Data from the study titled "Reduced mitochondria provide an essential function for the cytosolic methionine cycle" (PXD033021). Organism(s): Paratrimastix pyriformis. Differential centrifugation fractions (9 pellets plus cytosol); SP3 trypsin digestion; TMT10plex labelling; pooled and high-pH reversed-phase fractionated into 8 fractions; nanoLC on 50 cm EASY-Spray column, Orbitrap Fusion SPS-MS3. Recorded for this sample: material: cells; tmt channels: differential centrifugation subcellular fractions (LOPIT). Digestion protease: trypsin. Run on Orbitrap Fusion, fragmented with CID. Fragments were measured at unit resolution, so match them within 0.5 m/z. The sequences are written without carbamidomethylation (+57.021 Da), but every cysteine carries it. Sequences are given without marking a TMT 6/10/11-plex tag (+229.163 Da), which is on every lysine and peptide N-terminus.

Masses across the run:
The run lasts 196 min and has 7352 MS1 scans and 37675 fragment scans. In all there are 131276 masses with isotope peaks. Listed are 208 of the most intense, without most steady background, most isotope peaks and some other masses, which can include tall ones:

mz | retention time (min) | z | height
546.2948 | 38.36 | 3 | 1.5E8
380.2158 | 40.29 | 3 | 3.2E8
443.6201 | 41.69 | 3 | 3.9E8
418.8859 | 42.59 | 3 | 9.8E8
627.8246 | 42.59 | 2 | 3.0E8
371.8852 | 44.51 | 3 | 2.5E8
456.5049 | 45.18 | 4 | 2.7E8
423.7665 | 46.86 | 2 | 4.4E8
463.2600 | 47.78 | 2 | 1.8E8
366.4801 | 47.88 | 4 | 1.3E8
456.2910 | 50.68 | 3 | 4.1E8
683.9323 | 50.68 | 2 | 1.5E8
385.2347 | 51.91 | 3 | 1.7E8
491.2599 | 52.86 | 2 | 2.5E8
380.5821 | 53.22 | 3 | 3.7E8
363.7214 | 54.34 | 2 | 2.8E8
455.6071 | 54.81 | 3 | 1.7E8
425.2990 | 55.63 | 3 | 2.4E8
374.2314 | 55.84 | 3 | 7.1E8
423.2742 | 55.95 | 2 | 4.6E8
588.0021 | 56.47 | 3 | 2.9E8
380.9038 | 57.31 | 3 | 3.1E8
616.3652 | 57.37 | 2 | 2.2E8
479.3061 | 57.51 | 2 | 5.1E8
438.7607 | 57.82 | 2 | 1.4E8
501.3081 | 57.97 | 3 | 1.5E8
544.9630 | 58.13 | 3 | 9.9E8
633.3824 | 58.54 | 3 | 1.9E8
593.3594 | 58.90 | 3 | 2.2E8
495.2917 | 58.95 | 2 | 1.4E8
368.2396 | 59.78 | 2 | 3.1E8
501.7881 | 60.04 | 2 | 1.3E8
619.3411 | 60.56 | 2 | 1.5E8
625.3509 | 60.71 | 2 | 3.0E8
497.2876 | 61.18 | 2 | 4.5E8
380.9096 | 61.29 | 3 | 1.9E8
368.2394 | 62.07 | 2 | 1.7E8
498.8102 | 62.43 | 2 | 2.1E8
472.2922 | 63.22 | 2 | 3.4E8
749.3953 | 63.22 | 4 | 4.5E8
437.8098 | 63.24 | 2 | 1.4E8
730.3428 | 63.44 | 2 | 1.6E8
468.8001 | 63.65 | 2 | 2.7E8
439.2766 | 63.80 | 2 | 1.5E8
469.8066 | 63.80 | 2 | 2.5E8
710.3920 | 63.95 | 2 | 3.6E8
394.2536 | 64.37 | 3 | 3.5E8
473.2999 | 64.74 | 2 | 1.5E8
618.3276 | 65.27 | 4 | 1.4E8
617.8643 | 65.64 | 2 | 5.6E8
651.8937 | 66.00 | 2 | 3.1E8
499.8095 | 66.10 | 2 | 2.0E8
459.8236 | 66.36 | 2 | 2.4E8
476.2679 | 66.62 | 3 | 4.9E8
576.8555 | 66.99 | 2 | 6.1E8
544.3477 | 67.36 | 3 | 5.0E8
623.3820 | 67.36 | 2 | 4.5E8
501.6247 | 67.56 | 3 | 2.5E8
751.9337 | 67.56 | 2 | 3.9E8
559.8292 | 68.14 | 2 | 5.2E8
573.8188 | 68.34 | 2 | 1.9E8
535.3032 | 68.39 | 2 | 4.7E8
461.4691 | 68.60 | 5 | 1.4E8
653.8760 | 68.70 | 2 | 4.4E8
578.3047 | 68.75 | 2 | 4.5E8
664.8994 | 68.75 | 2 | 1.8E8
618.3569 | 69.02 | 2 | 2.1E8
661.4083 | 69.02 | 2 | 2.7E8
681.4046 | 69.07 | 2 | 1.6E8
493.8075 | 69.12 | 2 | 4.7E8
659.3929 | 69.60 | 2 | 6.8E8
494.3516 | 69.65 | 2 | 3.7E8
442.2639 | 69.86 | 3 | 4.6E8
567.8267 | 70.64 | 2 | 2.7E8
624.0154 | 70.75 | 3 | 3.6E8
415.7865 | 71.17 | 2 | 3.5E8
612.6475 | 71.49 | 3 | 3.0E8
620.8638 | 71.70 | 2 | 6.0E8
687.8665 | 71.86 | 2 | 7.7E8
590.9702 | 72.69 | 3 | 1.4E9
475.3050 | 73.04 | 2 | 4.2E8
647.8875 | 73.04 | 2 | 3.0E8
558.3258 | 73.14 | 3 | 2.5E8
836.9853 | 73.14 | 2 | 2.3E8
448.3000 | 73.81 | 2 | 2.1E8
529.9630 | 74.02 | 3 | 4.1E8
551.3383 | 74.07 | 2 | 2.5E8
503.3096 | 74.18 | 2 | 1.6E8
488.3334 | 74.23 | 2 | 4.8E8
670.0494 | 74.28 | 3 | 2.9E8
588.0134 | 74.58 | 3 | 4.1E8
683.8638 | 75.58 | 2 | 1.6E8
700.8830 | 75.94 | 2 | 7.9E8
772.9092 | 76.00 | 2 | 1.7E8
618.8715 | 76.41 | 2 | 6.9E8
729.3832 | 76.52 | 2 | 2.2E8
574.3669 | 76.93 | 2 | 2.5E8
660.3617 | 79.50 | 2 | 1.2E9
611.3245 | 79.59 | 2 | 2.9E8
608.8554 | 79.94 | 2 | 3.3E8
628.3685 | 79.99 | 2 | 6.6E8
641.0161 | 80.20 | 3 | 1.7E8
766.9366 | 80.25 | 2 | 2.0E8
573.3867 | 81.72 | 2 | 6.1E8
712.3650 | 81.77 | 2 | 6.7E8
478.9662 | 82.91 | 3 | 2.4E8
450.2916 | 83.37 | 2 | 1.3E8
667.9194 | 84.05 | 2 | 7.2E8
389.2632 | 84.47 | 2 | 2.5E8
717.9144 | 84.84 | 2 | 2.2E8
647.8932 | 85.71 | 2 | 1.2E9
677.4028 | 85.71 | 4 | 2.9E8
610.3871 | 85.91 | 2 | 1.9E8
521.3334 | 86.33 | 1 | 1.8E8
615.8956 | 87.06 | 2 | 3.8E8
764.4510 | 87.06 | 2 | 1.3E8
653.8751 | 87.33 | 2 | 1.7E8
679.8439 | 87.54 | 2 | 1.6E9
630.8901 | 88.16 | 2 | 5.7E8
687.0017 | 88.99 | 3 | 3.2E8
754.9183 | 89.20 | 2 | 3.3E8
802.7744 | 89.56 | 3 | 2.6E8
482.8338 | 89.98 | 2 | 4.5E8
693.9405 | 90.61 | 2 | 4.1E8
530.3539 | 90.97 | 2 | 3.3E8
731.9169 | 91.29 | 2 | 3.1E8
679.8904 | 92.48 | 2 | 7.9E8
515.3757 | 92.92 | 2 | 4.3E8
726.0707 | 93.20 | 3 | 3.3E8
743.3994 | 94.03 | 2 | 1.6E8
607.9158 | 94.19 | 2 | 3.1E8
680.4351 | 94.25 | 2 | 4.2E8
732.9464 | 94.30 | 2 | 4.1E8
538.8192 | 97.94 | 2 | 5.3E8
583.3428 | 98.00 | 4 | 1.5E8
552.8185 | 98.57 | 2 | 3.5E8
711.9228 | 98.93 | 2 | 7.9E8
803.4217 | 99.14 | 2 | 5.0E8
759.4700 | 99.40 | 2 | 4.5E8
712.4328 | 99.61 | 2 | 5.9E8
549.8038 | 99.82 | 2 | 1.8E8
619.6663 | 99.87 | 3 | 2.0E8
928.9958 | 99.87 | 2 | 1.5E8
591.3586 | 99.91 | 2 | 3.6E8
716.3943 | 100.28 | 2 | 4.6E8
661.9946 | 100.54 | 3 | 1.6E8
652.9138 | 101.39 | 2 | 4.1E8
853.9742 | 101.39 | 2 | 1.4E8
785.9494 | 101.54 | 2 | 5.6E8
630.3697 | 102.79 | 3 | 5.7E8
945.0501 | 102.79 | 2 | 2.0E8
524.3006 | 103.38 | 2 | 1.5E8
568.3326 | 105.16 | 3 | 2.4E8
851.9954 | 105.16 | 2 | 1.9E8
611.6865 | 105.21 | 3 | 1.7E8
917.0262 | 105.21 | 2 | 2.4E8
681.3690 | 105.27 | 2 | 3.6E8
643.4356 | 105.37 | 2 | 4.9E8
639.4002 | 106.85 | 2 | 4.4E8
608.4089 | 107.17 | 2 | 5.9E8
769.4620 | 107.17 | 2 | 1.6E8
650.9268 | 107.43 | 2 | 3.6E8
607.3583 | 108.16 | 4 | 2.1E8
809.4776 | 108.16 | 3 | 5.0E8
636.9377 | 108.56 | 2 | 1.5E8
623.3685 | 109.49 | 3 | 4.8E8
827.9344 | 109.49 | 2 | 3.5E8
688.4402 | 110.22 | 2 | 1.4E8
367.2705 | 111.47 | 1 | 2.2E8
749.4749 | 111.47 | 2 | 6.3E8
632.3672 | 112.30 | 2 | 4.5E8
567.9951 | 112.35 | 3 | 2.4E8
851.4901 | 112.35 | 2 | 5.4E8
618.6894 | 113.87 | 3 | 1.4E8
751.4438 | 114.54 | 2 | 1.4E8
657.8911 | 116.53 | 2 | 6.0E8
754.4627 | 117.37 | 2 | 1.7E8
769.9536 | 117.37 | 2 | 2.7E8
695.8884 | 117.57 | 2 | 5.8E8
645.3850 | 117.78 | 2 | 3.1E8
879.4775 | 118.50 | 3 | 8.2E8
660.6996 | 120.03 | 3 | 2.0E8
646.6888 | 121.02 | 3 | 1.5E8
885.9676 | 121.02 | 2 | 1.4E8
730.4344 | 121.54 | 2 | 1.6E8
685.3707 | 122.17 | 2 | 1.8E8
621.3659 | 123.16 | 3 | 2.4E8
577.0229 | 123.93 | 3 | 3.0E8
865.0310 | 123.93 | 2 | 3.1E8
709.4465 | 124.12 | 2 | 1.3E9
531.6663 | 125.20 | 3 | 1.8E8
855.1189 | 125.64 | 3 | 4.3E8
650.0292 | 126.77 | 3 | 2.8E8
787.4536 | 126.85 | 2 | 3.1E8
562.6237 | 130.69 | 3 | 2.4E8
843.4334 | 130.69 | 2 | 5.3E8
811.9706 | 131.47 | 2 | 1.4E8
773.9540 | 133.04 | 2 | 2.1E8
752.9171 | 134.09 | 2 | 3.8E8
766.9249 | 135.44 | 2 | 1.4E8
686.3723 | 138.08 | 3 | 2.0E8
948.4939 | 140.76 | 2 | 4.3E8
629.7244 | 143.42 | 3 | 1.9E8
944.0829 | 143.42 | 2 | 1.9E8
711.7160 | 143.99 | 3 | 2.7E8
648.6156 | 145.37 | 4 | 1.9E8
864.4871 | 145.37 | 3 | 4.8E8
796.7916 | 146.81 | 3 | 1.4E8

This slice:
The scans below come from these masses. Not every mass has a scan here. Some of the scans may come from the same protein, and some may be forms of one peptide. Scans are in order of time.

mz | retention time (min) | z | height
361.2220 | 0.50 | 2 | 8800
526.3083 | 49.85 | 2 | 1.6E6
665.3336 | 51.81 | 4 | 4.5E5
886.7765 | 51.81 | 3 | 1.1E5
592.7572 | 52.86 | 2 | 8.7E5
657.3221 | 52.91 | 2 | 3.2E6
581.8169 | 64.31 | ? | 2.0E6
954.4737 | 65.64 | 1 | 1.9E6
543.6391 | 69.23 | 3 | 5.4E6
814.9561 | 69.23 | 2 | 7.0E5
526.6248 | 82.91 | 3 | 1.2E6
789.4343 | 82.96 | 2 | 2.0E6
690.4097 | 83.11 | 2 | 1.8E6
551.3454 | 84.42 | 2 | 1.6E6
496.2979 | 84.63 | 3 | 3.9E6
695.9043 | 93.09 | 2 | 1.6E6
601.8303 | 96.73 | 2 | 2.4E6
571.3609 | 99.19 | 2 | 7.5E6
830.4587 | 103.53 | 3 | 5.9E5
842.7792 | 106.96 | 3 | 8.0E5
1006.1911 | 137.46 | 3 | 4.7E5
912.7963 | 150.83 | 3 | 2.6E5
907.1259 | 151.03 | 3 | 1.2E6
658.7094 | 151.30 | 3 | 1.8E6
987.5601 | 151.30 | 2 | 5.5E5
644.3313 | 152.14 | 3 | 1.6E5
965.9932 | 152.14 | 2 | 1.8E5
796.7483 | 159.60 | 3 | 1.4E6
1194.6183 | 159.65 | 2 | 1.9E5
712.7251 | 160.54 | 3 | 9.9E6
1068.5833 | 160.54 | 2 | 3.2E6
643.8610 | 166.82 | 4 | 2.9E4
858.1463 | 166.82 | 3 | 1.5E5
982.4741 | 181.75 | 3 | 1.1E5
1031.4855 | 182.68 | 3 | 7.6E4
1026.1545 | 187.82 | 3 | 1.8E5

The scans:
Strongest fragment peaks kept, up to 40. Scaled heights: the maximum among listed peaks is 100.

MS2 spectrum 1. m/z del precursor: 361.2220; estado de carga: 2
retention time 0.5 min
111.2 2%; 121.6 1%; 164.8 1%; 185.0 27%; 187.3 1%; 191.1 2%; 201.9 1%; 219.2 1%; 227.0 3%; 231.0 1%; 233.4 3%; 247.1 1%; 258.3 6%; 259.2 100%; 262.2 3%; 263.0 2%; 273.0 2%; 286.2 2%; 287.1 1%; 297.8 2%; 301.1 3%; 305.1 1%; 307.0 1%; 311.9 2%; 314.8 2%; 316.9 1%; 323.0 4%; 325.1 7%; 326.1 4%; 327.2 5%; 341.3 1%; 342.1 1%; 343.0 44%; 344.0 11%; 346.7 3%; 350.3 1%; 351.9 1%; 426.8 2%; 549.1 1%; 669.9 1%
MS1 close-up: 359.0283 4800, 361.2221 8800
Marked peaks: none made
Leading candidate: no peptide assigned

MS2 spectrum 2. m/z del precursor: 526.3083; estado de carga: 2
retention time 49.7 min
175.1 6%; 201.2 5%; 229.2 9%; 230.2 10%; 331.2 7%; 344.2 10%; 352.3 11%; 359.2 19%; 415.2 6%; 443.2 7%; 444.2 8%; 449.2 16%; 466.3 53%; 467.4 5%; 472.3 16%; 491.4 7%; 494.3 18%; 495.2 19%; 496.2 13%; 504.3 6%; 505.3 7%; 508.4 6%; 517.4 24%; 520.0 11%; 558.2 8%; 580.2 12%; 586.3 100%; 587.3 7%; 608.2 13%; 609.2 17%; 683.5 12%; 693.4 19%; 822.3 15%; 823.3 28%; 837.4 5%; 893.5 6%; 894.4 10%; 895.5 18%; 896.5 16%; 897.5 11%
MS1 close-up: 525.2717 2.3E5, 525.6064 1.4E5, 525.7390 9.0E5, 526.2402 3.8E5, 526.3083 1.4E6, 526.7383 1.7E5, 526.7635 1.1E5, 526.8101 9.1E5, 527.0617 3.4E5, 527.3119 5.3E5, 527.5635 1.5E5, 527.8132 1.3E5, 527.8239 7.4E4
Marked peaks: y1 = 175.1; y4 = 466.3; y5 = 580.2; y6 = 693.4; b1 = 359.2; b2 = 472.3; b3 = 586.3; b4 = 683.5; y3-NH3 = 352.3; y4-NH3 = 449.2; a1 = 331.2; a2 = 444.2; a3 = 558.2; prec-H2O^2 = 517.4; y4 M+1 = 467.4; b3 M+1 = 587.3
Leading candidate: ELNPPPR - 99%

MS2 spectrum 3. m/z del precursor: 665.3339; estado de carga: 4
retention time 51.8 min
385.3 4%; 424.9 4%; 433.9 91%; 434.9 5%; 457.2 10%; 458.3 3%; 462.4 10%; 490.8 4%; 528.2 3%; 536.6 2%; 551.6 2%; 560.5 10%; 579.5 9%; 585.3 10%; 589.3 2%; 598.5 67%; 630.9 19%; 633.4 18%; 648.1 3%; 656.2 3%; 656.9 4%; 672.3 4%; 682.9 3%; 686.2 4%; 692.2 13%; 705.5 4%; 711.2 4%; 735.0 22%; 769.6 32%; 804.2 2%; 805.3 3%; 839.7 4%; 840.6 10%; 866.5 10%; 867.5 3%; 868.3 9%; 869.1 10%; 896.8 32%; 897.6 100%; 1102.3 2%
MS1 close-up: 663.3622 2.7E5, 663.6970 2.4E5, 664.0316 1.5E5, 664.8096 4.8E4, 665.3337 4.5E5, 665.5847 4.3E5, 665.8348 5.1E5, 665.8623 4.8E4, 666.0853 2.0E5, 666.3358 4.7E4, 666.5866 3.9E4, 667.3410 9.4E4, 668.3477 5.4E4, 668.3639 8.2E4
Marked peaks: y5 = 457.2; y6 = 528.2; y7 = 585.3; y8 = 672.3; y9 = 769.6; y9^2 = 385.3; y10 = 866.5; y10^2 = 433.9; y11^2 = 462.4; y12^2 = 490.8; b9^2 = 633.4; b17^2 = 868.3; b17^3 = 579.5; b18^2 = 896.8; b18^3 = 598.5; b19^3 = 630.9; b21^3 = 692.2; b23^3 = 735.0; b16^3 or b3 = 560.5; y5 M+1 = 458.3; y10 M+1 = 867.5
Leading candidate: CGLDRPSHLGGGGGGAGGPPSGAPGGAR - 90%

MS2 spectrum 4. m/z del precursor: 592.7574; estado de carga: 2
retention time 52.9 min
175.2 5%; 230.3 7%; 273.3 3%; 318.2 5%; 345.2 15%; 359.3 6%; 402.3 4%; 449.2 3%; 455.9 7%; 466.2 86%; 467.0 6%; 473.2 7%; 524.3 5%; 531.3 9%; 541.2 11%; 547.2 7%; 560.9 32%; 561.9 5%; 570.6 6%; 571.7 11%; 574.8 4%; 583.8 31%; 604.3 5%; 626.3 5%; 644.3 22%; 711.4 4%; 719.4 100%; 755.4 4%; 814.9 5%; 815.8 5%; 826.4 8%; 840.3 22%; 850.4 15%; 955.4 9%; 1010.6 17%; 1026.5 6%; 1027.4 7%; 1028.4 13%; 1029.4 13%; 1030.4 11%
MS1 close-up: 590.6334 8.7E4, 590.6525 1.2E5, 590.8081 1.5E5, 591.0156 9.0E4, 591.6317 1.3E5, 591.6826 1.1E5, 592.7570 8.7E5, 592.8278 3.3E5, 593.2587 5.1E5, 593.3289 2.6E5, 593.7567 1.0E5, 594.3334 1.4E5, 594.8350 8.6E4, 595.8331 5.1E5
Marked peaks: y1 = 175.2; y3 = 466.2; y7 = 840.3; b1 = 345.2; b2 = 402.3; b3 = 473.2; b4 = 604.3; b5 = 719.4; b6 = 850.4; b7 = 1010.6; y2-NH3 = 318.2; y3-NH3 = 449.2; prec-H2O^2 = 583.8; y3 M+1 = 467.0
Leading candidate: DGAMDMCR - 99%

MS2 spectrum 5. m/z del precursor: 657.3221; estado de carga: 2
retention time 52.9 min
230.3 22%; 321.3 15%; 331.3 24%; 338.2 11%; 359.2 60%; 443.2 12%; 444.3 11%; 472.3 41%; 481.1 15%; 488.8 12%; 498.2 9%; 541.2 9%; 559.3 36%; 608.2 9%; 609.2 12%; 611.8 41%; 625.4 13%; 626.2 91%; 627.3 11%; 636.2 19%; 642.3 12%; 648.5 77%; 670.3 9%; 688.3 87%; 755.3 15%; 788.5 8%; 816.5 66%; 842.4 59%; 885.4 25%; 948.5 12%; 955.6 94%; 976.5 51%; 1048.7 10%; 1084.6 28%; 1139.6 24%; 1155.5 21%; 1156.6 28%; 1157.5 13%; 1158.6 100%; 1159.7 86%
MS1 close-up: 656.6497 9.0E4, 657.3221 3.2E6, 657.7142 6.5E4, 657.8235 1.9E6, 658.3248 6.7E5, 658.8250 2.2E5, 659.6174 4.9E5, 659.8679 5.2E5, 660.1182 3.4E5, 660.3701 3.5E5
Marked peaks: y2 = 338.2; y3 = 498.2; y4 = 626.2; y5 = 755.3; y6 = 842.4; y7 = 955.6; b1 = 359.2; b2 = 472.3; b3 = 559.3; b4 = 688.3; b5 = 816.5; b6 = 976.5; b7 = 1139.6; y2-NH3 = 321.3; y3-NH3 = 481.1; y4-NH3 = 609.2; b3-H2O = 541.2; b4-H2O = 670.3; a1 = 331.3; a6 = 948.5; prec-H2O^2 = 648.5; y4 M+1 = 627.3
Leading candidate: ELSEQCYR - 99%

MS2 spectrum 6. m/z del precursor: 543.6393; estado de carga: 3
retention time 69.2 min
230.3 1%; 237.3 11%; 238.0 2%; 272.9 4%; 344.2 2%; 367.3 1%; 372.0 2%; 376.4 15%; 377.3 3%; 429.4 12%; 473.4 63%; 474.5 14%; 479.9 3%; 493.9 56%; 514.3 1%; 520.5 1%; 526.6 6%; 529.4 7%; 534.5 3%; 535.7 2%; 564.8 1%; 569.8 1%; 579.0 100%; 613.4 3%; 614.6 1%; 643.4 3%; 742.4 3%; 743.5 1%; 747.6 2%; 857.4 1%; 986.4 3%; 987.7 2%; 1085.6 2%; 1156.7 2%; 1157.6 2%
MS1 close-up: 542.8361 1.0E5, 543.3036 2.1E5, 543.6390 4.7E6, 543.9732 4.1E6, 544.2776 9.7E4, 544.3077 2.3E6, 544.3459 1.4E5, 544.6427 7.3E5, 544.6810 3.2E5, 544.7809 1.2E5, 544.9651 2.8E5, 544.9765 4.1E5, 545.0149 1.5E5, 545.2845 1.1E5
Marked peaks: y1 = 376.4; y2 = 473.4; y2^2 = 237.3; y3^2 = 272.9; y4 = 643.4; b1 = 367.3; b2 = 514.3; b3 = 613.4; b4 = 742.4; b5^2 = 429.4; b6 = 986.4; b6^2 = 493.9; b7 = 1085.6; b8 = 1156.7; b8^2 = 579.0; b7-H2O^2 = 534.5; y1 M+1 = 377.3; y2 M+1 = 474.5; b3 M+1 = 614.6; b4 M+1 = 743.5; b8 M+1 = 1157.6
Leading candidate: HFVEDEVAPK - 99%

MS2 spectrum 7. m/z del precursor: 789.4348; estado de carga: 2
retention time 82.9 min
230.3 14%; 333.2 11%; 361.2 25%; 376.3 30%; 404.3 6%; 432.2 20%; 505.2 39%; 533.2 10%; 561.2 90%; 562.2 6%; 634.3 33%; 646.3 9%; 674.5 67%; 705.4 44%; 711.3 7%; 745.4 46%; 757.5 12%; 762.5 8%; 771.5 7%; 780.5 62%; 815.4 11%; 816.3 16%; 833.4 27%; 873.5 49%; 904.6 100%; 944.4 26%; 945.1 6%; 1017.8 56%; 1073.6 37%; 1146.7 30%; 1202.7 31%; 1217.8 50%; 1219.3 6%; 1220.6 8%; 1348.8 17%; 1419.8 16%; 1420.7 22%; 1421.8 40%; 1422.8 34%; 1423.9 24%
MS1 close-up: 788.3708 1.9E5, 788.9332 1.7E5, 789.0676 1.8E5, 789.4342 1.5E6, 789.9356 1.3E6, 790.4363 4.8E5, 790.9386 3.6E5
Marked peaks: y1 = 376.3; y2 = 505.2; y3 = 634.3; y4 = 705.4; y5 = 833.4; y6 = 904.6; y7 = 1017.8; y8 = 1146.7; y9 = 1217.8; b1 = 361.2; b2 = 432.2; b3 = 561.2; b4 = 674.5; b5 = 745.4; b6 = 873.5; b7 = 944.4; b8 = 1073.6; b9 = 1202.7; y5-H2O = 815.4; y5-NH3 = 816.3; a1 = 333.2; a2 = 404.3; a3 = 533.2; a4 = 646.3; prec-H2O^2 = 780.5; b3 M+1 = 562.2
Leading candidate: MAEIAQAEEK - 99%

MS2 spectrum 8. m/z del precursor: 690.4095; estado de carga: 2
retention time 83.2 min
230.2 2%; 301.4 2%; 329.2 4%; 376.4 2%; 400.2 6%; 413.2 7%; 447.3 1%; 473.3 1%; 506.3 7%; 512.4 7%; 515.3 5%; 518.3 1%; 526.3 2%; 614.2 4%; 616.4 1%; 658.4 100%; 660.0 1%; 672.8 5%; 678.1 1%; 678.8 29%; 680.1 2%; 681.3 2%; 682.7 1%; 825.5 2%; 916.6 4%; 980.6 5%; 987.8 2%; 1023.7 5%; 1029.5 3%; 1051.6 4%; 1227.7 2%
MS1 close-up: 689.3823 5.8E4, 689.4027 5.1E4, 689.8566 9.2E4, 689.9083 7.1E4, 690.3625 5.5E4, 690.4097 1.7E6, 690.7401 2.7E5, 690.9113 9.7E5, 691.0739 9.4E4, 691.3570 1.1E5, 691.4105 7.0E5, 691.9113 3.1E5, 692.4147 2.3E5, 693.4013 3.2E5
Marked peaks: y2 = 447.3; y3 = 518.3; y7 = 980.6; y8 = 1051.6; b1 = 329.2; b2 = 400.2; b7-NH3 = 916.6; a1 = 301.4
Leading candidate: VAPFM(ox)AAAK - 90%

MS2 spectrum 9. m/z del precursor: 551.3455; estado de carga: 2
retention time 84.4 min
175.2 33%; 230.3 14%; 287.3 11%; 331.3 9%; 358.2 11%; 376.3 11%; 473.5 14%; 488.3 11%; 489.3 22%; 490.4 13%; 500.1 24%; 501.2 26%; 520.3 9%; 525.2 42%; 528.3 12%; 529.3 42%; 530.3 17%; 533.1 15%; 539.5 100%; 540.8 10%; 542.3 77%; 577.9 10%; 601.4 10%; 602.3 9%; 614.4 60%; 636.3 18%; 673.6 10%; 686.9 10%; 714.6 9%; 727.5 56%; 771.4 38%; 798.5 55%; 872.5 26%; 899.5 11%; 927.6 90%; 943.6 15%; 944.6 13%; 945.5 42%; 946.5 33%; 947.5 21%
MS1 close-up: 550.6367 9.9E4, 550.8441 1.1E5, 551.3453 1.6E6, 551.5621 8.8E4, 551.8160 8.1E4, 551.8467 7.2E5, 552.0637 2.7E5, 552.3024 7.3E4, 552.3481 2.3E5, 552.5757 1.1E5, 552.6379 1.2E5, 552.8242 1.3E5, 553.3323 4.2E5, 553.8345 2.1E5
Marked peaks: y1 = 175.2; y4 = 488.3; y5 = 601.4; y7 = 771.4; b1 = 331.3; b3 = 501.2; b4 = 614.4; b5 = 727.5; b6 = 798.5; b7 = 927.6; a7 = 899.5; y3-NH3 or y6^2 = 358.2; prec-H2O^2 = 542.3
Leading candidate: TGLLLAER - 99%

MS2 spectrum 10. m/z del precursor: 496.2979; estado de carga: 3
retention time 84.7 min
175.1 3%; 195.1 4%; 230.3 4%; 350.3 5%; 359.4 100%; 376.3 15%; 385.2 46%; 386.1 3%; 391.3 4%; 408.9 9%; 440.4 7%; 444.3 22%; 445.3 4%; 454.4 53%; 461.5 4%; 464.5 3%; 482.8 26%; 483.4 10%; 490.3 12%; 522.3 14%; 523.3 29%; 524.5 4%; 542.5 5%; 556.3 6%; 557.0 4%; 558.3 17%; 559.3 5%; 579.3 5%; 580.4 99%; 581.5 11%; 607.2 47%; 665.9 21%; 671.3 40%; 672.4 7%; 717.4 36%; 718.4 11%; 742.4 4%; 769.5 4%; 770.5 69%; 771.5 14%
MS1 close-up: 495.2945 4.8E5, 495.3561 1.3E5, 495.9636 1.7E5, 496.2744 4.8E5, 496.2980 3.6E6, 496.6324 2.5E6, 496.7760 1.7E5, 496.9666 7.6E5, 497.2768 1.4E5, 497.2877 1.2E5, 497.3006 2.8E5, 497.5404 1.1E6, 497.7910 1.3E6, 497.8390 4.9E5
Marked peaks: y1 = 376.3; y2 = 523.3; y3 = 580.4; y4 = 717.4; y4^2 = 359.4; y5^2 = 408.9; y7^2 = 522.3; b2 = 444.3; b3 = 558.3; b4 = 671.3; b5 = 770.5; b6^2 = 454.4; b7^2 = 482.8; b8^2 = 556.3; prec-H2O^3 = 490.3; b3 M+1 = 559.3; y3 M+1 = 581.5; b4 M+1 = 672.4; y4 M+1 = 718.4; b5 M+1 = 771.5
Leading candidate: VN(deam)NIVHGFK - 95%

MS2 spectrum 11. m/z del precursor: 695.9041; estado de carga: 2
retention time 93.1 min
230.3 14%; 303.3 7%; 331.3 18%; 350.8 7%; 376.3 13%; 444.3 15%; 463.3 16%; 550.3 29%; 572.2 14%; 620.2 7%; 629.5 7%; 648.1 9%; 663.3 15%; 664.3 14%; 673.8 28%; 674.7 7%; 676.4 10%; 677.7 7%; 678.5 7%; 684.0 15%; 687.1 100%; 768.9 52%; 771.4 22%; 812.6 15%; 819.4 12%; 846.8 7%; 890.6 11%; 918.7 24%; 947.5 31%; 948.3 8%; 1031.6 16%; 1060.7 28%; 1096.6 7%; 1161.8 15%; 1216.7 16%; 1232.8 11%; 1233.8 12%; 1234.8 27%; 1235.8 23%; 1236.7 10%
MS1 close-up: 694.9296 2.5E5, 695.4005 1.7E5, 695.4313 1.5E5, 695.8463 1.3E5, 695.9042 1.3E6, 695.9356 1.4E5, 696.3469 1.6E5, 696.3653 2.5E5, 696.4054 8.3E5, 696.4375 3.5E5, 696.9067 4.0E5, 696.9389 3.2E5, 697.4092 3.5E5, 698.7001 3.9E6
Marked peaks: y5 = 620.2; y7 = 819.4; y8 = 890.6; y9 = 947.5; y10 = 1060.7; b1 = 331.3; b2 = 444.3; b4 = 572.2; b6 = 771.4; b7 = 918.7; b8 = 1031.6; b10 = 1216.7; a1 = 303.3; prec-H2O^2 = 687.1; y9 M+1 = 948.3
Leading candidate: TLGAQAFLANR - 99%

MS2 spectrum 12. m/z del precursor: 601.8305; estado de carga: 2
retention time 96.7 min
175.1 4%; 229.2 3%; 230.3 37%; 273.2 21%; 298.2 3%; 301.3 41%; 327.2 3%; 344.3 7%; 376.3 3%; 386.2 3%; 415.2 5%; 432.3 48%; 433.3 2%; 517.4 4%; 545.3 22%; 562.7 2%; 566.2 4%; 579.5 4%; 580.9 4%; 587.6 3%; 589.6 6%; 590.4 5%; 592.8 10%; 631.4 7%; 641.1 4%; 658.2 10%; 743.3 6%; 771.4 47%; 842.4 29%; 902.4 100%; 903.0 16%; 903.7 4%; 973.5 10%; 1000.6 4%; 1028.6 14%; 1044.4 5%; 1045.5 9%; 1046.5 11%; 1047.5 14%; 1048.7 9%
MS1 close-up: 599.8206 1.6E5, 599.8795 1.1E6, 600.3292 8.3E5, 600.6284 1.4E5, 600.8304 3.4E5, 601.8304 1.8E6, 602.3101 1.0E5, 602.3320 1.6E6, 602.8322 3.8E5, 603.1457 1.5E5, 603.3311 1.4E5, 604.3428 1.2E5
Marked peaks: y1 = 175.1; y3 = 432.3; y5 = 658.2; y7 = 902.4; b1 = 301.3; b3 = 545.3; b5 = 771.4; b6 = 842.4; b7 = 1028.6; y2-NH3 = 344.3; y3-NH3 = 415.2; a1 = 273.2; a3 = 517.4; a7 = 1000.6; prec-H2O^2 = 592.8; y3 M+1 = 433.3
Leading candidate: APFPEAWR - 99%

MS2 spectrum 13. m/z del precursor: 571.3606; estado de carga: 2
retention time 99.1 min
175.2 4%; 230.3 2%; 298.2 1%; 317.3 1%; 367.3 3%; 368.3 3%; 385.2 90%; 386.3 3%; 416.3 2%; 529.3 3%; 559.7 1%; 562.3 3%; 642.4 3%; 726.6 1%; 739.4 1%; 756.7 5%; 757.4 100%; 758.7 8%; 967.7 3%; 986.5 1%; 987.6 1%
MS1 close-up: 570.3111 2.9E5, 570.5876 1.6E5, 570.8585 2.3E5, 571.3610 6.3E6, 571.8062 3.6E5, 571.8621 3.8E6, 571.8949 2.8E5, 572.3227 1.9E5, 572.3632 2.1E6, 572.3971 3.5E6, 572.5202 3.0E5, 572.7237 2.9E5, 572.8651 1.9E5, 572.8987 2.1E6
Marked peaks: y1 = 175.2; y3 = 385.2; b1 = 317.3; b2 = 416.3; b3 = 529.3; b4 = 642.4; b5 = 757.4; b7 = 967.7; y3-H2O = 367.3; y3-NH3 = 368.3; b5-H2O = 739.4; prec-H2O^2 = 562.3; y3 M+1 = 386.3
Leading candidate: SVLLDPIR - 99%

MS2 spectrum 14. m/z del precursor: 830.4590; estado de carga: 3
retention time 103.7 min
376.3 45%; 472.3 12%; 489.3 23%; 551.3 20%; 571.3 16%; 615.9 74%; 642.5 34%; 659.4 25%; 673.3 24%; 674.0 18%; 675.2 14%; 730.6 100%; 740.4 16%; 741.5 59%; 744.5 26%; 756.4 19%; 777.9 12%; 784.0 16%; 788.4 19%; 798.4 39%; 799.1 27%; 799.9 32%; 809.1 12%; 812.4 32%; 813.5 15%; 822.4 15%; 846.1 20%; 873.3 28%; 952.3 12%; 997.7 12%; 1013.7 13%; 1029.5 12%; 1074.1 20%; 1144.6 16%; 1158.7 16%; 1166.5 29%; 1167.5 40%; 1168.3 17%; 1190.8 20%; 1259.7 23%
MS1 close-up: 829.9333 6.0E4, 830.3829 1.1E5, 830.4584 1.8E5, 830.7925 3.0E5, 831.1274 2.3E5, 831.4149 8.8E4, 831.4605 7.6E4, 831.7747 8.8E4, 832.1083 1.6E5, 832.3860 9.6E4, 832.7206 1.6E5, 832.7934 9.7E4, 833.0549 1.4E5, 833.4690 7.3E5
Marked peaks: y1 = 376.3; y5 = 744.5; y6^2 = 551.3; y7^2 = 615.9; y9^2 = 730.6; y10^2 = 788.4; y11^2 = 846.1; y15^2 = 1074.1; b2 = 472.3; b7 = 1029.5; b8 = 1144.6; b9 = 1259.7
Leading candidate: IEIVDDDDDEKPLGTK - 99%

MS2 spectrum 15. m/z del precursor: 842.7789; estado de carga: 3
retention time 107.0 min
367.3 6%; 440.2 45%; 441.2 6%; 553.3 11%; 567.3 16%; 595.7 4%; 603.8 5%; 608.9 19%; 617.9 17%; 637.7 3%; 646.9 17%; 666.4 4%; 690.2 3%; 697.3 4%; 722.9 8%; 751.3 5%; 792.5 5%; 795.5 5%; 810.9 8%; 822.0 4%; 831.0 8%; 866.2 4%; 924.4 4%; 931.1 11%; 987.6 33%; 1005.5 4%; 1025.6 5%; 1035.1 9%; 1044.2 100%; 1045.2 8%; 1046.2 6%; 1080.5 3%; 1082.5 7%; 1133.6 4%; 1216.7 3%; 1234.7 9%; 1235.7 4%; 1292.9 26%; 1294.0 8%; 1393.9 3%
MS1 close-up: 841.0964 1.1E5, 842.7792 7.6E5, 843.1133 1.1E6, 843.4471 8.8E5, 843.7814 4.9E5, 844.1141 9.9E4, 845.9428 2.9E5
Marked peaks: y4 = 440.2; y5 = 553.3; y7 = 795.5; y8 = 924.4; y9 = 1025.6; y10 = 1082.5; y12 = 1292.9; y12^2 = 646.9; y13 = 1393.9; y19^2 = 1080.5; b1 = 367.3; b6 = 1005.5; b7 = 1133.6; b7^2 = 567.3; b8 = 1234.7; b8^2 = 617.9; b10^2 = 722.9; b11^2 = 751.3; b14^2 = 931.1; b15^2 = 987.6; b16^2 = 1044.2; b8-H2O = 1216.7; b8-H2O^2 = 608.9; b16-H2O^2 = 1035.1; y4 M+1 = 441.2; b8 M+1 = 1235.7; y12 M+1 = 1294.0
Leading candidate: HPPEWEQTPLGTEEILPPAR - 99%

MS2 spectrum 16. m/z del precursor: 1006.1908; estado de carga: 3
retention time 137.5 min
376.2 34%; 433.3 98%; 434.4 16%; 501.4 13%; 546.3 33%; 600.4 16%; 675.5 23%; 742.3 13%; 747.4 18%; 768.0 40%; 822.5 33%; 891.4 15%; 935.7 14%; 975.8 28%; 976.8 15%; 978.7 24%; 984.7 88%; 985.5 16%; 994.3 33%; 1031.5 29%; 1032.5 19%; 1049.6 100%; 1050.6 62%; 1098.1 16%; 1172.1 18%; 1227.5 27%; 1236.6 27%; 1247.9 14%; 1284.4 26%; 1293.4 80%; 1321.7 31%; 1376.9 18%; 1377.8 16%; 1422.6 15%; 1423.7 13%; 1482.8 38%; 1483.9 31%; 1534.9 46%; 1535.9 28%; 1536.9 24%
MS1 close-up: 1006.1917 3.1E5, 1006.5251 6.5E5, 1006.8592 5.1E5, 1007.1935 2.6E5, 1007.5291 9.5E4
Marked peaks: y1 = 376.2; y2 = 433.3; y3 = 546.3; y4 = 675.5; y5 = 822.5; y11 = 1482.8; y16^2 = 984.7; b3 = 501.4; b4 = 600.4; b5 = 747.4; b7 = 891.4; b9 = 1049.6; b12 = 1376.9; b14 = 1534.9; b14^2 = 768.0; b22^2 = 1236.6; b9-H2O = 1031.5; b20^2 or y19-H2O^2 = 1098.1; y2 M+1 = 434.4; b9-H2O M+1 = 1032.5; b9 M+1 = 1050.6; b12 M+1 = 1377.8; y11 M+1 = 1483.9; b14 M+1 = 1535.9
Leading candidate: TAVVFGSSAPTEGTPAYEEAFELGK - 99%

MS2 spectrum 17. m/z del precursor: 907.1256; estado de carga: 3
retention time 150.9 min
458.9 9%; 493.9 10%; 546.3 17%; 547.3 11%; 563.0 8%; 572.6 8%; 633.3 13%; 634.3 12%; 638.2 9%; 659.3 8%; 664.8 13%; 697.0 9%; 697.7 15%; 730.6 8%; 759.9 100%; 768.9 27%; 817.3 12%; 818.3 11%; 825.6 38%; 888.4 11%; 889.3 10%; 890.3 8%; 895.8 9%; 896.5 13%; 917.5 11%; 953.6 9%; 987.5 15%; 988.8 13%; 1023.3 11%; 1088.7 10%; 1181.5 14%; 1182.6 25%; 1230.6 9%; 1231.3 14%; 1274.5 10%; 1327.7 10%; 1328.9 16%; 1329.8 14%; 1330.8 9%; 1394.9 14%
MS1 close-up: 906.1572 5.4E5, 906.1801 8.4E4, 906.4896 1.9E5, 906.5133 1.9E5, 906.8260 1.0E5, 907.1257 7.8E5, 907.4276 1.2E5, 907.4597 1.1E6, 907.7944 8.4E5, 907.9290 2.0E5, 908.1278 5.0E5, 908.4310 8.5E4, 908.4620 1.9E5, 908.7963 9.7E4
Marked peaks: y5 = 546.3; y6 = 659.3; y7 = 730.6; y8 = 817.3; y9 = 888.4; y10 = 987.5; y12 = 1230.6; y13 = 1327.7; y13^2 = 664.8
Leading candidate: DLPCSIASSMTPDQVASALGNLSR - 90%

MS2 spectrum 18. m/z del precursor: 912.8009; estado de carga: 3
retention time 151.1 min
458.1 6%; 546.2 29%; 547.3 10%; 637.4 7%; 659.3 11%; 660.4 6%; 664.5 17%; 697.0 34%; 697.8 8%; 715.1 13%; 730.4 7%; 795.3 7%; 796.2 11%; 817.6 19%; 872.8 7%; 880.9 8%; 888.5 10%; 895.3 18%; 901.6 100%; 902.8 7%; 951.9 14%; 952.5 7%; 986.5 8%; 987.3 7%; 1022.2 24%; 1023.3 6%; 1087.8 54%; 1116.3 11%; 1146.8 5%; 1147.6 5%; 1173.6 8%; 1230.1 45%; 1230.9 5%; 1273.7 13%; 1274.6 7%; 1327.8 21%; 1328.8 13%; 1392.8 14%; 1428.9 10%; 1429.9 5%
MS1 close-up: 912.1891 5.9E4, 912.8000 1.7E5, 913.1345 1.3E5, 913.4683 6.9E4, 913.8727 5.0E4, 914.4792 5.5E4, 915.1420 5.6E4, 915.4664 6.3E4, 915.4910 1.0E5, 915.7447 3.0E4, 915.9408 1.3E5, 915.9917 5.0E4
Marked peaks: y5 = 546.2; y6 = 659.3; y7 = 730.4; y8 = 817.6; y9 = 888.5; y13 = 1327.8; y13^2 = 664.5; y14 = 1428.9; y14^2 = 715.1; b7 = 986.5; y5 M+1 = 547.3; y13 M+1 = 1328.8; y14 M+1 = 1429.9
Leading candidate: DLPCSIASSM(ox)TPDQVASALGNLSR with an M+1 precursor - 90%

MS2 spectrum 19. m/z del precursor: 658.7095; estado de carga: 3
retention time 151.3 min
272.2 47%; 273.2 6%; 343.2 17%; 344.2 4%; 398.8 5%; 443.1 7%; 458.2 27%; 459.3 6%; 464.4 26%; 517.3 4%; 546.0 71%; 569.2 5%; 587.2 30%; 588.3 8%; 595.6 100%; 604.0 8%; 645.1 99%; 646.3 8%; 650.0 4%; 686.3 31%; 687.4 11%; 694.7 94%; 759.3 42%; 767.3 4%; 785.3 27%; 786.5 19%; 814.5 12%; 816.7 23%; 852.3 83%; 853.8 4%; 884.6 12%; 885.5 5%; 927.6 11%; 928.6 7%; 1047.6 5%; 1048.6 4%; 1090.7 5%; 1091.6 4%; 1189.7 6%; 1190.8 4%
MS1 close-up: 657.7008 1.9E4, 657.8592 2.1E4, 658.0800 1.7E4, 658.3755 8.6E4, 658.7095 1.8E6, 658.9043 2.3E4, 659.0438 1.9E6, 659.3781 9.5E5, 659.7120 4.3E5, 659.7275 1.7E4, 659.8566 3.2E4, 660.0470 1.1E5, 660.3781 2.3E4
Marked peaks: y2 = 272.2; y3 = 343.2; y4 = 458.2; y5 = 587.2; y6 = 686.3; y7 = 785.3; y8 = 884.6; y8^2 = 443.1; y9 = 1047.6; b3 = 517.3; b6 = 814.5; b7 = 927.6; b7^2 = 464.4; b8 = 1090.7; b8^2 = 546.0; b9 = 1189.7; b9^2 = 595.6; b10^2 = 645.1; b11^2 = 694.7; b12^2 = 759.3; b13^2 = 816.7; b14^2 = 852.3; y7-H2O = 767.3; y4 M+1 = 459.3; y5 M+1 = 588.3; y6 M+1 = 687.4; y8 M+1 = 885.5; b7 M+1 = 928.6; b8 M+1 = 1091.6; b9 M+1 = 1190.8
Leading candidate: SISPSILYVVVEDAPR - 99%

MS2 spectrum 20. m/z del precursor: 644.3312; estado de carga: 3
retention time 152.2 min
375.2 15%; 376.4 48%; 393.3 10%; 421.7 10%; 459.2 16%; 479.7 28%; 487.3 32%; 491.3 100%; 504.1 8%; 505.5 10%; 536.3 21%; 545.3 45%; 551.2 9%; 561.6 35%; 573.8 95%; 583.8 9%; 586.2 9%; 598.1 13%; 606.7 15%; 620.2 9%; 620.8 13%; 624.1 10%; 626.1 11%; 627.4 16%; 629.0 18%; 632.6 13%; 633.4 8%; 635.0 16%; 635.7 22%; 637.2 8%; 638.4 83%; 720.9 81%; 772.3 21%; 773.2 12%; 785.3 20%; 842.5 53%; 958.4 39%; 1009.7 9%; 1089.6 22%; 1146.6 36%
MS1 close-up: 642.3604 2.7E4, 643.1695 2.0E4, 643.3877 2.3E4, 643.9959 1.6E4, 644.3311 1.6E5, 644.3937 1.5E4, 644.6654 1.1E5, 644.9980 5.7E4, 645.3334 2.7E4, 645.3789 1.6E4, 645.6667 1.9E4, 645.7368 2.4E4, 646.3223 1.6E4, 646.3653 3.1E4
Marked peaks: y1 = 376.4; y2 = 491.3; y3 = 638.4; y4 = 785.3; y4^2 = 393.3; y5 = 842.5; b6 = 772.3; b7 = 958.4; b7^2 = 479.7; b8 = 1089.6; b8^2 = 545.3; b9 = 1146.6; b9^2 = 573.8; b11^2 = 720.9; b8-H2O^2 = 536.3; y6^2 or a3 = 487.3; b6 M+1 = 773.2
Leading candidate: LGDGAEWMGFFDK - 99%

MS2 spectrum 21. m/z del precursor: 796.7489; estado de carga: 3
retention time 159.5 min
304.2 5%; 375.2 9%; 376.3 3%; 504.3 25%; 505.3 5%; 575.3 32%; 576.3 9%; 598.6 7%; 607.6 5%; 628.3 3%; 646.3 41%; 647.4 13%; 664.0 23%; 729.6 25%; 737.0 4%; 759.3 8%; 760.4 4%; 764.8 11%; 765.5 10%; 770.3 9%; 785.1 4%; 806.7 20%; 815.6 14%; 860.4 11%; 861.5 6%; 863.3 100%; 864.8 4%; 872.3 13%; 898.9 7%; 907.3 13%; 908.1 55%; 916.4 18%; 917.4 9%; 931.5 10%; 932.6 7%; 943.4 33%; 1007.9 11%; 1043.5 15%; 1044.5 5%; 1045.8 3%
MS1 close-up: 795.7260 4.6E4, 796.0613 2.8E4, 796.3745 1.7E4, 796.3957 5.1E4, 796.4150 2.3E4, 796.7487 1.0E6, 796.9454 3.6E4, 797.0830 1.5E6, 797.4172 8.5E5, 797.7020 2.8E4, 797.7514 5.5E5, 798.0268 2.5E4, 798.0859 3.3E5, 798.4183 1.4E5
Marked peaks: y2 = 304.2; y3 = 375.2; y4 = 504.3; y5 = 575.3; y6 = 646.3; y7 = 759.3; y8 = 860.4; y9 = 931.5; y14^2 = 737.0; b7 = 916.4; b10^2 = 607.6; b12^2 = 729.6; b13^2 = 764.8; b14^2 = 815.6; b15^2 = 872.3; b16^2 = 907.3; b17^2 = 943.4; b18^2 = 1007.9; b19^2 = 1043.5; y6-H2O = 628.3; b6-NH3 = 770.3; b11-H2O^2 = 664.0; b15-H2O^2 = 863.3; y3 M+1 = 376.3; y4 M+1 = 505.3; y5 M+1 = 576.3; y6 M+1 = 647.4; y7 M+1 = 760.4; y8 M+1 = 861.5; b7 M+1 = 917.4; y9 M+1 = 932.6
Leading candidate: EAGQATEPLSMLATLAAEAER - 99%

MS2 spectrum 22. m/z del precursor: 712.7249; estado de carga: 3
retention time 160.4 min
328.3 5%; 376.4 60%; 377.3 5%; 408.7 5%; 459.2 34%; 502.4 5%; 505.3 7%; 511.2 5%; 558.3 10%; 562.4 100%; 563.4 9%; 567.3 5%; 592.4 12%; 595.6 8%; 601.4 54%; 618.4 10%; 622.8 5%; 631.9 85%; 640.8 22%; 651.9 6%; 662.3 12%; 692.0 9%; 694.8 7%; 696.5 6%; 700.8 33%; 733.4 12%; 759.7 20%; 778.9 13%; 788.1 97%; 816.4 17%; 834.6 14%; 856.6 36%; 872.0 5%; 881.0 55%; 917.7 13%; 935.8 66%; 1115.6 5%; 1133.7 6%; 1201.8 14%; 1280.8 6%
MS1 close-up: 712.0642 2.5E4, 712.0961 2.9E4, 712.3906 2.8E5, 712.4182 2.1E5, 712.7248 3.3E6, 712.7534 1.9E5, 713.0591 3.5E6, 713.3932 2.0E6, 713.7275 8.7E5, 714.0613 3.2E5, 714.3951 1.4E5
Marked peaks: y1 = 376.4; y2 = 562.4; y4 = 856.6; y5^2 = 502.4; y7 = 1201.8; y7^2 = 601.4; y8^2 = 651.9; b4 = 662.3; b5 = 733.4; b6 = 834.6; b7 = 935.8; b9 = 1133.7; b9^2 = 567.3; b10 = 1280.8; b10^2 = 640.8; b12^2 = 788.1; y7-H2O^2 = 592.4; b6-H2O = 816.4; b7-H2O = 917.7; b7-H2O^2 = 459.2; b9-H2O = 1115.6; b9-H2O^2 = 558.3; b10-H2O^2 = 631.9; b12-H2O^2 = 778.9; a3 = 505.3; y2 M+1 = 563.4
Leading candidate: FVGEATTPTFFFWK - 99%

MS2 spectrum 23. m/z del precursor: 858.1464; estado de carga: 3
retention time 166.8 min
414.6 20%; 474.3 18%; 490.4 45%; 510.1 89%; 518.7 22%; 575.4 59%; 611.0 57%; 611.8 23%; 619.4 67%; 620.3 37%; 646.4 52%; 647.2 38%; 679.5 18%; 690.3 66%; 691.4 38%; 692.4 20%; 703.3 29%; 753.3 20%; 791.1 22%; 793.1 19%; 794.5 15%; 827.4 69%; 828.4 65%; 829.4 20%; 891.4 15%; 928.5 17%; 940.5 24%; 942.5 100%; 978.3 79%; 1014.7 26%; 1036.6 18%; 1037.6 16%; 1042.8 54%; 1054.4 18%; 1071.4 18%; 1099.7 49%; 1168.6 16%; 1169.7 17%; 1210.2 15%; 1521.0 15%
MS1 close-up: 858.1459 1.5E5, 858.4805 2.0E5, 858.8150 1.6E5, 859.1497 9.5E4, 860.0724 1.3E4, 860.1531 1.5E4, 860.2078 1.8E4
Marked peaks: y3 = 490.4; y4 = 619.4; y5 = 690.3; y6 = 827.4; y7 = 940.5; y9 = 1168.6; b9^2 = 575.4; b10^2 = 611.0; b11^2 = 646.4; b12^2 or y12-H2O^2 = 703.3; b8 or y8-NH3 = 1036.6; y5 M+1 = 691.4
Leading candidate: FMGLDATALAALDILHAEGGK - 90%

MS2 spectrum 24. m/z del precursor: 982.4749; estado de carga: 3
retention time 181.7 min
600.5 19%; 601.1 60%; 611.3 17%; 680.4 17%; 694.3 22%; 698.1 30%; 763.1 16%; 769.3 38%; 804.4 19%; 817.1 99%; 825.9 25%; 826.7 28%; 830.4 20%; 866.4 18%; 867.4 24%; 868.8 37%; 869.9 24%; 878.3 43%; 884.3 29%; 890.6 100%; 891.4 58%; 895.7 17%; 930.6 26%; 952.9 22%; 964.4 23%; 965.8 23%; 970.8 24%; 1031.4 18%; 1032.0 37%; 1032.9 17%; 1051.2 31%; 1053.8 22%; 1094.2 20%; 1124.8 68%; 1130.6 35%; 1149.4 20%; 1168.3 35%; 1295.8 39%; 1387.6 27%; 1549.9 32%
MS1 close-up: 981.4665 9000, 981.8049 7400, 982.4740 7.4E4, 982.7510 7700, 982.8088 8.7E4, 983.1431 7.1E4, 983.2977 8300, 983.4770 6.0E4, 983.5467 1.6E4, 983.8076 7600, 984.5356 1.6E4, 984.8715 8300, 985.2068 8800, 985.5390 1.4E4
Marked peaks: y5 = 611.3; y8 = 884.3; y11 = 1295.8; b6 = 769.3; b7 = 868.8; b9 = 1053.8; b12^2 = 694.3; b13 = 1549.9; b14^2 = 825.9; b17^2 = 1032.0; b19^2 = 1124.8; b20^2 = 1168.3; y6-H2O = 680.4; y8-H2O = 866.4; y8-NH3 = 867.4; b14-H2O^2 = 817.1; b15-H2O^2 = 890.6; b18-H2O^2 = 1051.2; b7 M+1 = 869.9
Leading candidate: VAAANIVANFADYTFYTGESYEQTA - 90%

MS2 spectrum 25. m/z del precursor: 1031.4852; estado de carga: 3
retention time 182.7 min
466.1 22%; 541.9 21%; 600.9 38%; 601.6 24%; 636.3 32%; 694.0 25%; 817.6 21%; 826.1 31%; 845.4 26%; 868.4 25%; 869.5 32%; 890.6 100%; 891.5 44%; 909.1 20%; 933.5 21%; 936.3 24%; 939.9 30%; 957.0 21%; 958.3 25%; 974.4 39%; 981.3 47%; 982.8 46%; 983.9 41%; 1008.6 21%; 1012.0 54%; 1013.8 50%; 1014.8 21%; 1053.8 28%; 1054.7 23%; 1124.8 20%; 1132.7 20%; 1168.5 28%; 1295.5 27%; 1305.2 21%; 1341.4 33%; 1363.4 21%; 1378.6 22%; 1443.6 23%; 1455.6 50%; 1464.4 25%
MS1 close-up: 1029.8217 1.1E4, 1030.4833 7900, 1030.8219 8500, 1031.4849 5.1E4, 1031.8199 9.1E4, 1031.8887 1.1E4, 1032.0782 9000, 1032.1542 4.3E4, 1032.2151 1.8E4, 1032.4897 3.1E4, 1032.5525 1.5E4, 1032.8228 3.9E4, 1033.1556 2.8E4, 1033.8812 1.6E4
Against scan 24, the neutral mass is about 147.03 Da heavier. Recurring here: that scan's b7, b9, b12^2, b14^2, b19^2 and b20^2.
Marked peaks: y4 = 466.1; y7 = 845.4; y8 = 974.4; y10 = 1132.7; y11 = 1295.5; b7 = 868.4; b8 = 939.9; b9 = 1053.8; b12^2 = 694.0; b14^2 = 826.1; b16^2 = 981.3; b19^2 = 1124.8; b20^2 = 1168.5; b23^2 = 1378.6; b25^2 = 1464.4; b15-H2O^2 = 890.6; b22-H2O^2 = 1305.2; b25-H2O^2 = 1455.6; b9 M+1 = 1054.7
Leading candidate: VAAANIVANFADYTFYTGESYEQTAM(ox) - 90%

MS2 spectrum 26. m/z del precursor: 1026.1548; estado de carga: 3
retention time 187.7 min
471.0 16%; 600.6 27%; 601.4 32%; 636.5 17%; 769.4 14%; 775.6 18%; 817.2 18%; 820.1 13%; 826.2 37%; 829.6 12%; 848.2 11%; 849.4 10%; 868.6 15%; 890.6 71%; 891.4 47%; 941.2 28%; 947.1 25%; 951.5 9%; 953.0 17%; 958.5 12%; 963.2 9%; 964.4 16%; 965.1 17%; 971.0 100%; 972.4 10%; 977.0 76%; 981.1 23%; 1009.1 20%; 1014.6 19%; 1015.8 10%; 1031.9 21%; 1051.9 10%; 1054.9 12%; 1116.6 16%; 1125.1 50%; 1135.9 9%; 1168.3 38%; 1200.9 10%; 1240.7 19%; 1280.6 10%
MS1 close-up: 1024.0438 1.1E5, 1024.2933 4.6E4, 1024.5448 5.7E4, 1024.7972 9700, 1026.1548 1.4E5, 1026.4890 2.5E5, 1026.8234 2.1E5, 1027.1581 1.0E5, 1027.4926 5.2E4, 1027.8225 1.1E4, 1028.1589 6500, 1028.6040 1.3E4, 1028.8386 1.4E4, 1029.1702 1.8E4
Compared with scan 25, this peptide measures about 15.99 Da lighter. The peaks in common include that scan's b7, b14^2, b16^2 and b20^2. Moved by the same mass: scan 25's y7 to 829.6, y8 to 958.5, y10 to 1116.6.
Marked peaks: y7 = 829.6; y8 = 958.5; y10 = 1116.6; b6 = 769.4; b7 = 868.6; b10 = 1200.9; b13^2 = 775.6; b14^2 = 826.2; b16^2 = 981.1; b17^2 = 1031.9; b20^2 = 1168.3; b14-H2O^2 = 817.2; b15-H2O^2 = 890.6; b21-H2O^2 = 1240.7
Leading candidate: VAAANIVANFADYTFYTGESYEQTAM - 90%

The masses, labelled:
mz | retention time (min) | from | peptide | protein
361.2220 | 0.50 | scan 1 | not assigned | -
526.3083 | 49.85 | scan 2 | ELNPPPR | Uncharacterized protein (A0ABQ8USS2)
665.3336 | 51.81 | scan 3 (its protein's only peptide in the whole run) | CGLDRPSHLGGGGGGAGGPPSGAPGGAR | Transcription initiation factor TFIID subunit 15 (A0ABQ8ULV8) (rests on one peptide)
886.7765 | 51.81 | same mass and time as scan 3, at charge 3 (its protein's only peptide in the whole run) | CGLDRPSHLGGGGGGAGGPPSGAPGGAR | Transcription initiation factor TFIID subunit 15 (A0ABQ8ULV8) (rests on one peptide)
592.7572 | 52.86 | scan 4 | DGAMDMCR | UPF0160 protein C27H6.8 (A0ABQ8UJ46)
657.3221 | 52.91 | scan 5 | ELSEQCYR | RNA helicase (A0ABQ8U823)
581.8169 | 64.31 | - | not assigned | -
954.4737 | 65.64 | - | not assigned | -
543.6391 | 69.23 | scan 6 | HFVEDEVAPK | Uncharacterized protein (A0ABQ8UVQ0)
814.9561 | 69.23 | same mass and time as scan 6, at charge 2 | HFVEDEVAPK | Uncharacterized protein (A0ABQ8UVQ0)
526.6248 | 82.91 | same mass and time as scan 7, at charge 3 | MAEIAQAEEK | Uncharacterized protein (A0ABQ8U8V7)
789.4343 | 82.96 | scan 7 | MAEIAQAEEK | Uncharacterized protein (A0ABQ8U8V7)
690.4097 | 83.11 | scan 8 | VAPFM(ox)AAAK | Cytoplasmic protein (A0ABQ8UXS9)
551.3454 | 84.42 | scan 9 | TGLLLAER | Uncharacterized protein (A0ABQ8U8V7)
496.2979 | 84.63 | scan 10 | VN(deam)NIVHGFK | Cytoplasmic protein (A0ABQ8UXS9)
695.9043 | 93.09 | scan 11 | TLGAQAFLANR | Uncharacterized protein (A0ABQ8USS2)
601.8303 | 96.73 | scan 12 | APFPEAWR | UPF0160 protein C27H6.8 (A0ABQ8UJ46)
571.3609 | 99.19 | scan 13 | SVLLDPIR | RNA helicase (A0ABQ8U823)
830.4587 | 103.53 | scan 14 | IEIVDDDDDEKPLGTK | DNA mismatch repair protein Msh6 (A0ABQ8UFL5)
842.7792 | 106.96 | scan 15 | HPPEWEQTPLGTEEILPPAR | Uncharacterized protein (A0ABQ8UVQ0)
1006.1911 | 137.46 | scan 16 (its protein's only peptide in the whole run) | TAVVFGSSAPTEGTPAYEEAFELGK | LOG family protein YvdD (A0ABQ8UK35) (rests on one peptide)
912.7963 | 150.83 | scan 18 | DLPCSIASSM(ox)TPDQVASALGNLSR with an M+1 precursor | Uncharacterized protein (A0ABQ8UVQ0)
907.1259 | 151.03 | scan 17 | DLPCSIASSMTPDQVASALGNLSR | Uncharacterized protein (A0ABQ8UVQ0)
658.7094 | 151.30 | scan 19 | SISPSILYVVVEDAPR | UPF0160 protein C27H6.8 (A0ABQ8UJ46)
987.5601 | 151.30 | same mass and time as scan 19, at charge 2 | SISPSILYVVVEDAPR | UPF0160 protein C27H6.8 (A0ABQ8UJ46)
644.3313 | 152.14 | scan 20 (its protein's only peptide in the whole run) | LGDGAEWMGFFDK | P-loop nucleoside triphosphate hydrolase superfamily protein (A0ABQ8UPS1) (rests on one peptide)
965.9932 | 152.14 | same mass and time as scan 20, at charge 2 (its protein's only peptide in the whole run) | LGDGAEWMGFFDK | P-loop nucleoside triphosphate hydrolase superfamily protein (A0ABQ8UPS1) (rests on one peptide)
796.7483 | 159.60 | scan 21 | EAGQATEPLSMLATLAAEAER | Uncharacterized protein (A0ABQ8USS2)
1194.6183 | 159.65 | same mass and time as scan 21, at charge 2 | EAGQATEPLSMLATLAAEAER | Uncharacterized protein (A0ABQ8USS2)
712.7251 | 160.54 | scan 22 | FVGEATTPTFFFWK | Cytoplasmic protein (A0ABQ8UXS9)
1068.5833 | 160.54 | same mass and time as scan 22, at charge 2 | FVGEATTPTFFFWK | Cytoplasmic protein (A0ABQ8UXS9)
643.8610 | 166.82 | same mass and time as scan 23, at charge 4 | FMGLDATALAALDILHAEGGK | DNA mismatch repair protein Msh6 (A0ABQ8UFL5)
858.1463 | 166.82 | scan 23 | FMGLDATALAALDILHAEGGK | DNA mismatch repair protein Msh6 (A0ABQ8UFL5)
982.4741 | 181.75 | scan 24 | VAAANIVANFADYTFYTGESYEQTA | Cytoplasmic protein (A0ABQ8UXS9)
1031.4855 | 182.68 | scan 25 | VAAANIVANFADYTFYTGESYEQTAM(ox) | Cytoplasmic protein (A0ABQ8UXS9)
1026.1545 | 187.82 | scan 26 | VAAANIVANFADYTFYTGESYEQTAM | Cytoplasmic protein (A0ABQ8UXS9)

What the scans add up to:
- Scans 2, 11 and 21: 3 peptides of Uncharacterized protein (PAPYR_2587, A0ABQ8USS2). These scans cover residues 66-76, 105-111 and 547-567 of its 720 residues.
- Scans 4, 12 and 19: 3 peptides of UPF0160 protein C27H6.8 (PAPYR_5828, A0ABQ8UJ46). These scans cover residues 249-264, 283-290 and 322-329 of its 338 residues.
- Scans 5 and 13: 2 peptides of RNA helicase (PAPYR_12712, A0ABQ8U823). These scans cover residues 187-194 and 300-307 of its 730 residues.
- Scans 6, 15, 17 and 18: 3 peptides of Uncharacterized protein (PAPYR_652, A0ABQ8UVQ0). These scans cover residues 76-99, 280-289 and 303-322 of its 482 residues.
- Scans 7 and 9: 2 peptides of Uncharacterized protein (PAPYR_9221, A0ABQ8U8V7). These scans cover residues 114-121 and 453-462 of its 497 residues.
- Scans 8, 10, 22, 24, 25 and 26: 5 peptides of Cytoplasmic protein (PAPYR_130, A0ABQ8UXS9). These scans cover residues 61-69, 103-137 and 143-156 of its 164 residues.
- Scans 14 and 23: 2 peptides of DNA mismatch repair protein Msh6 (PAPYR_8310, A0ABQ8UFL5). These scans cover residues 85-100 and 480-500 of its 653 residues.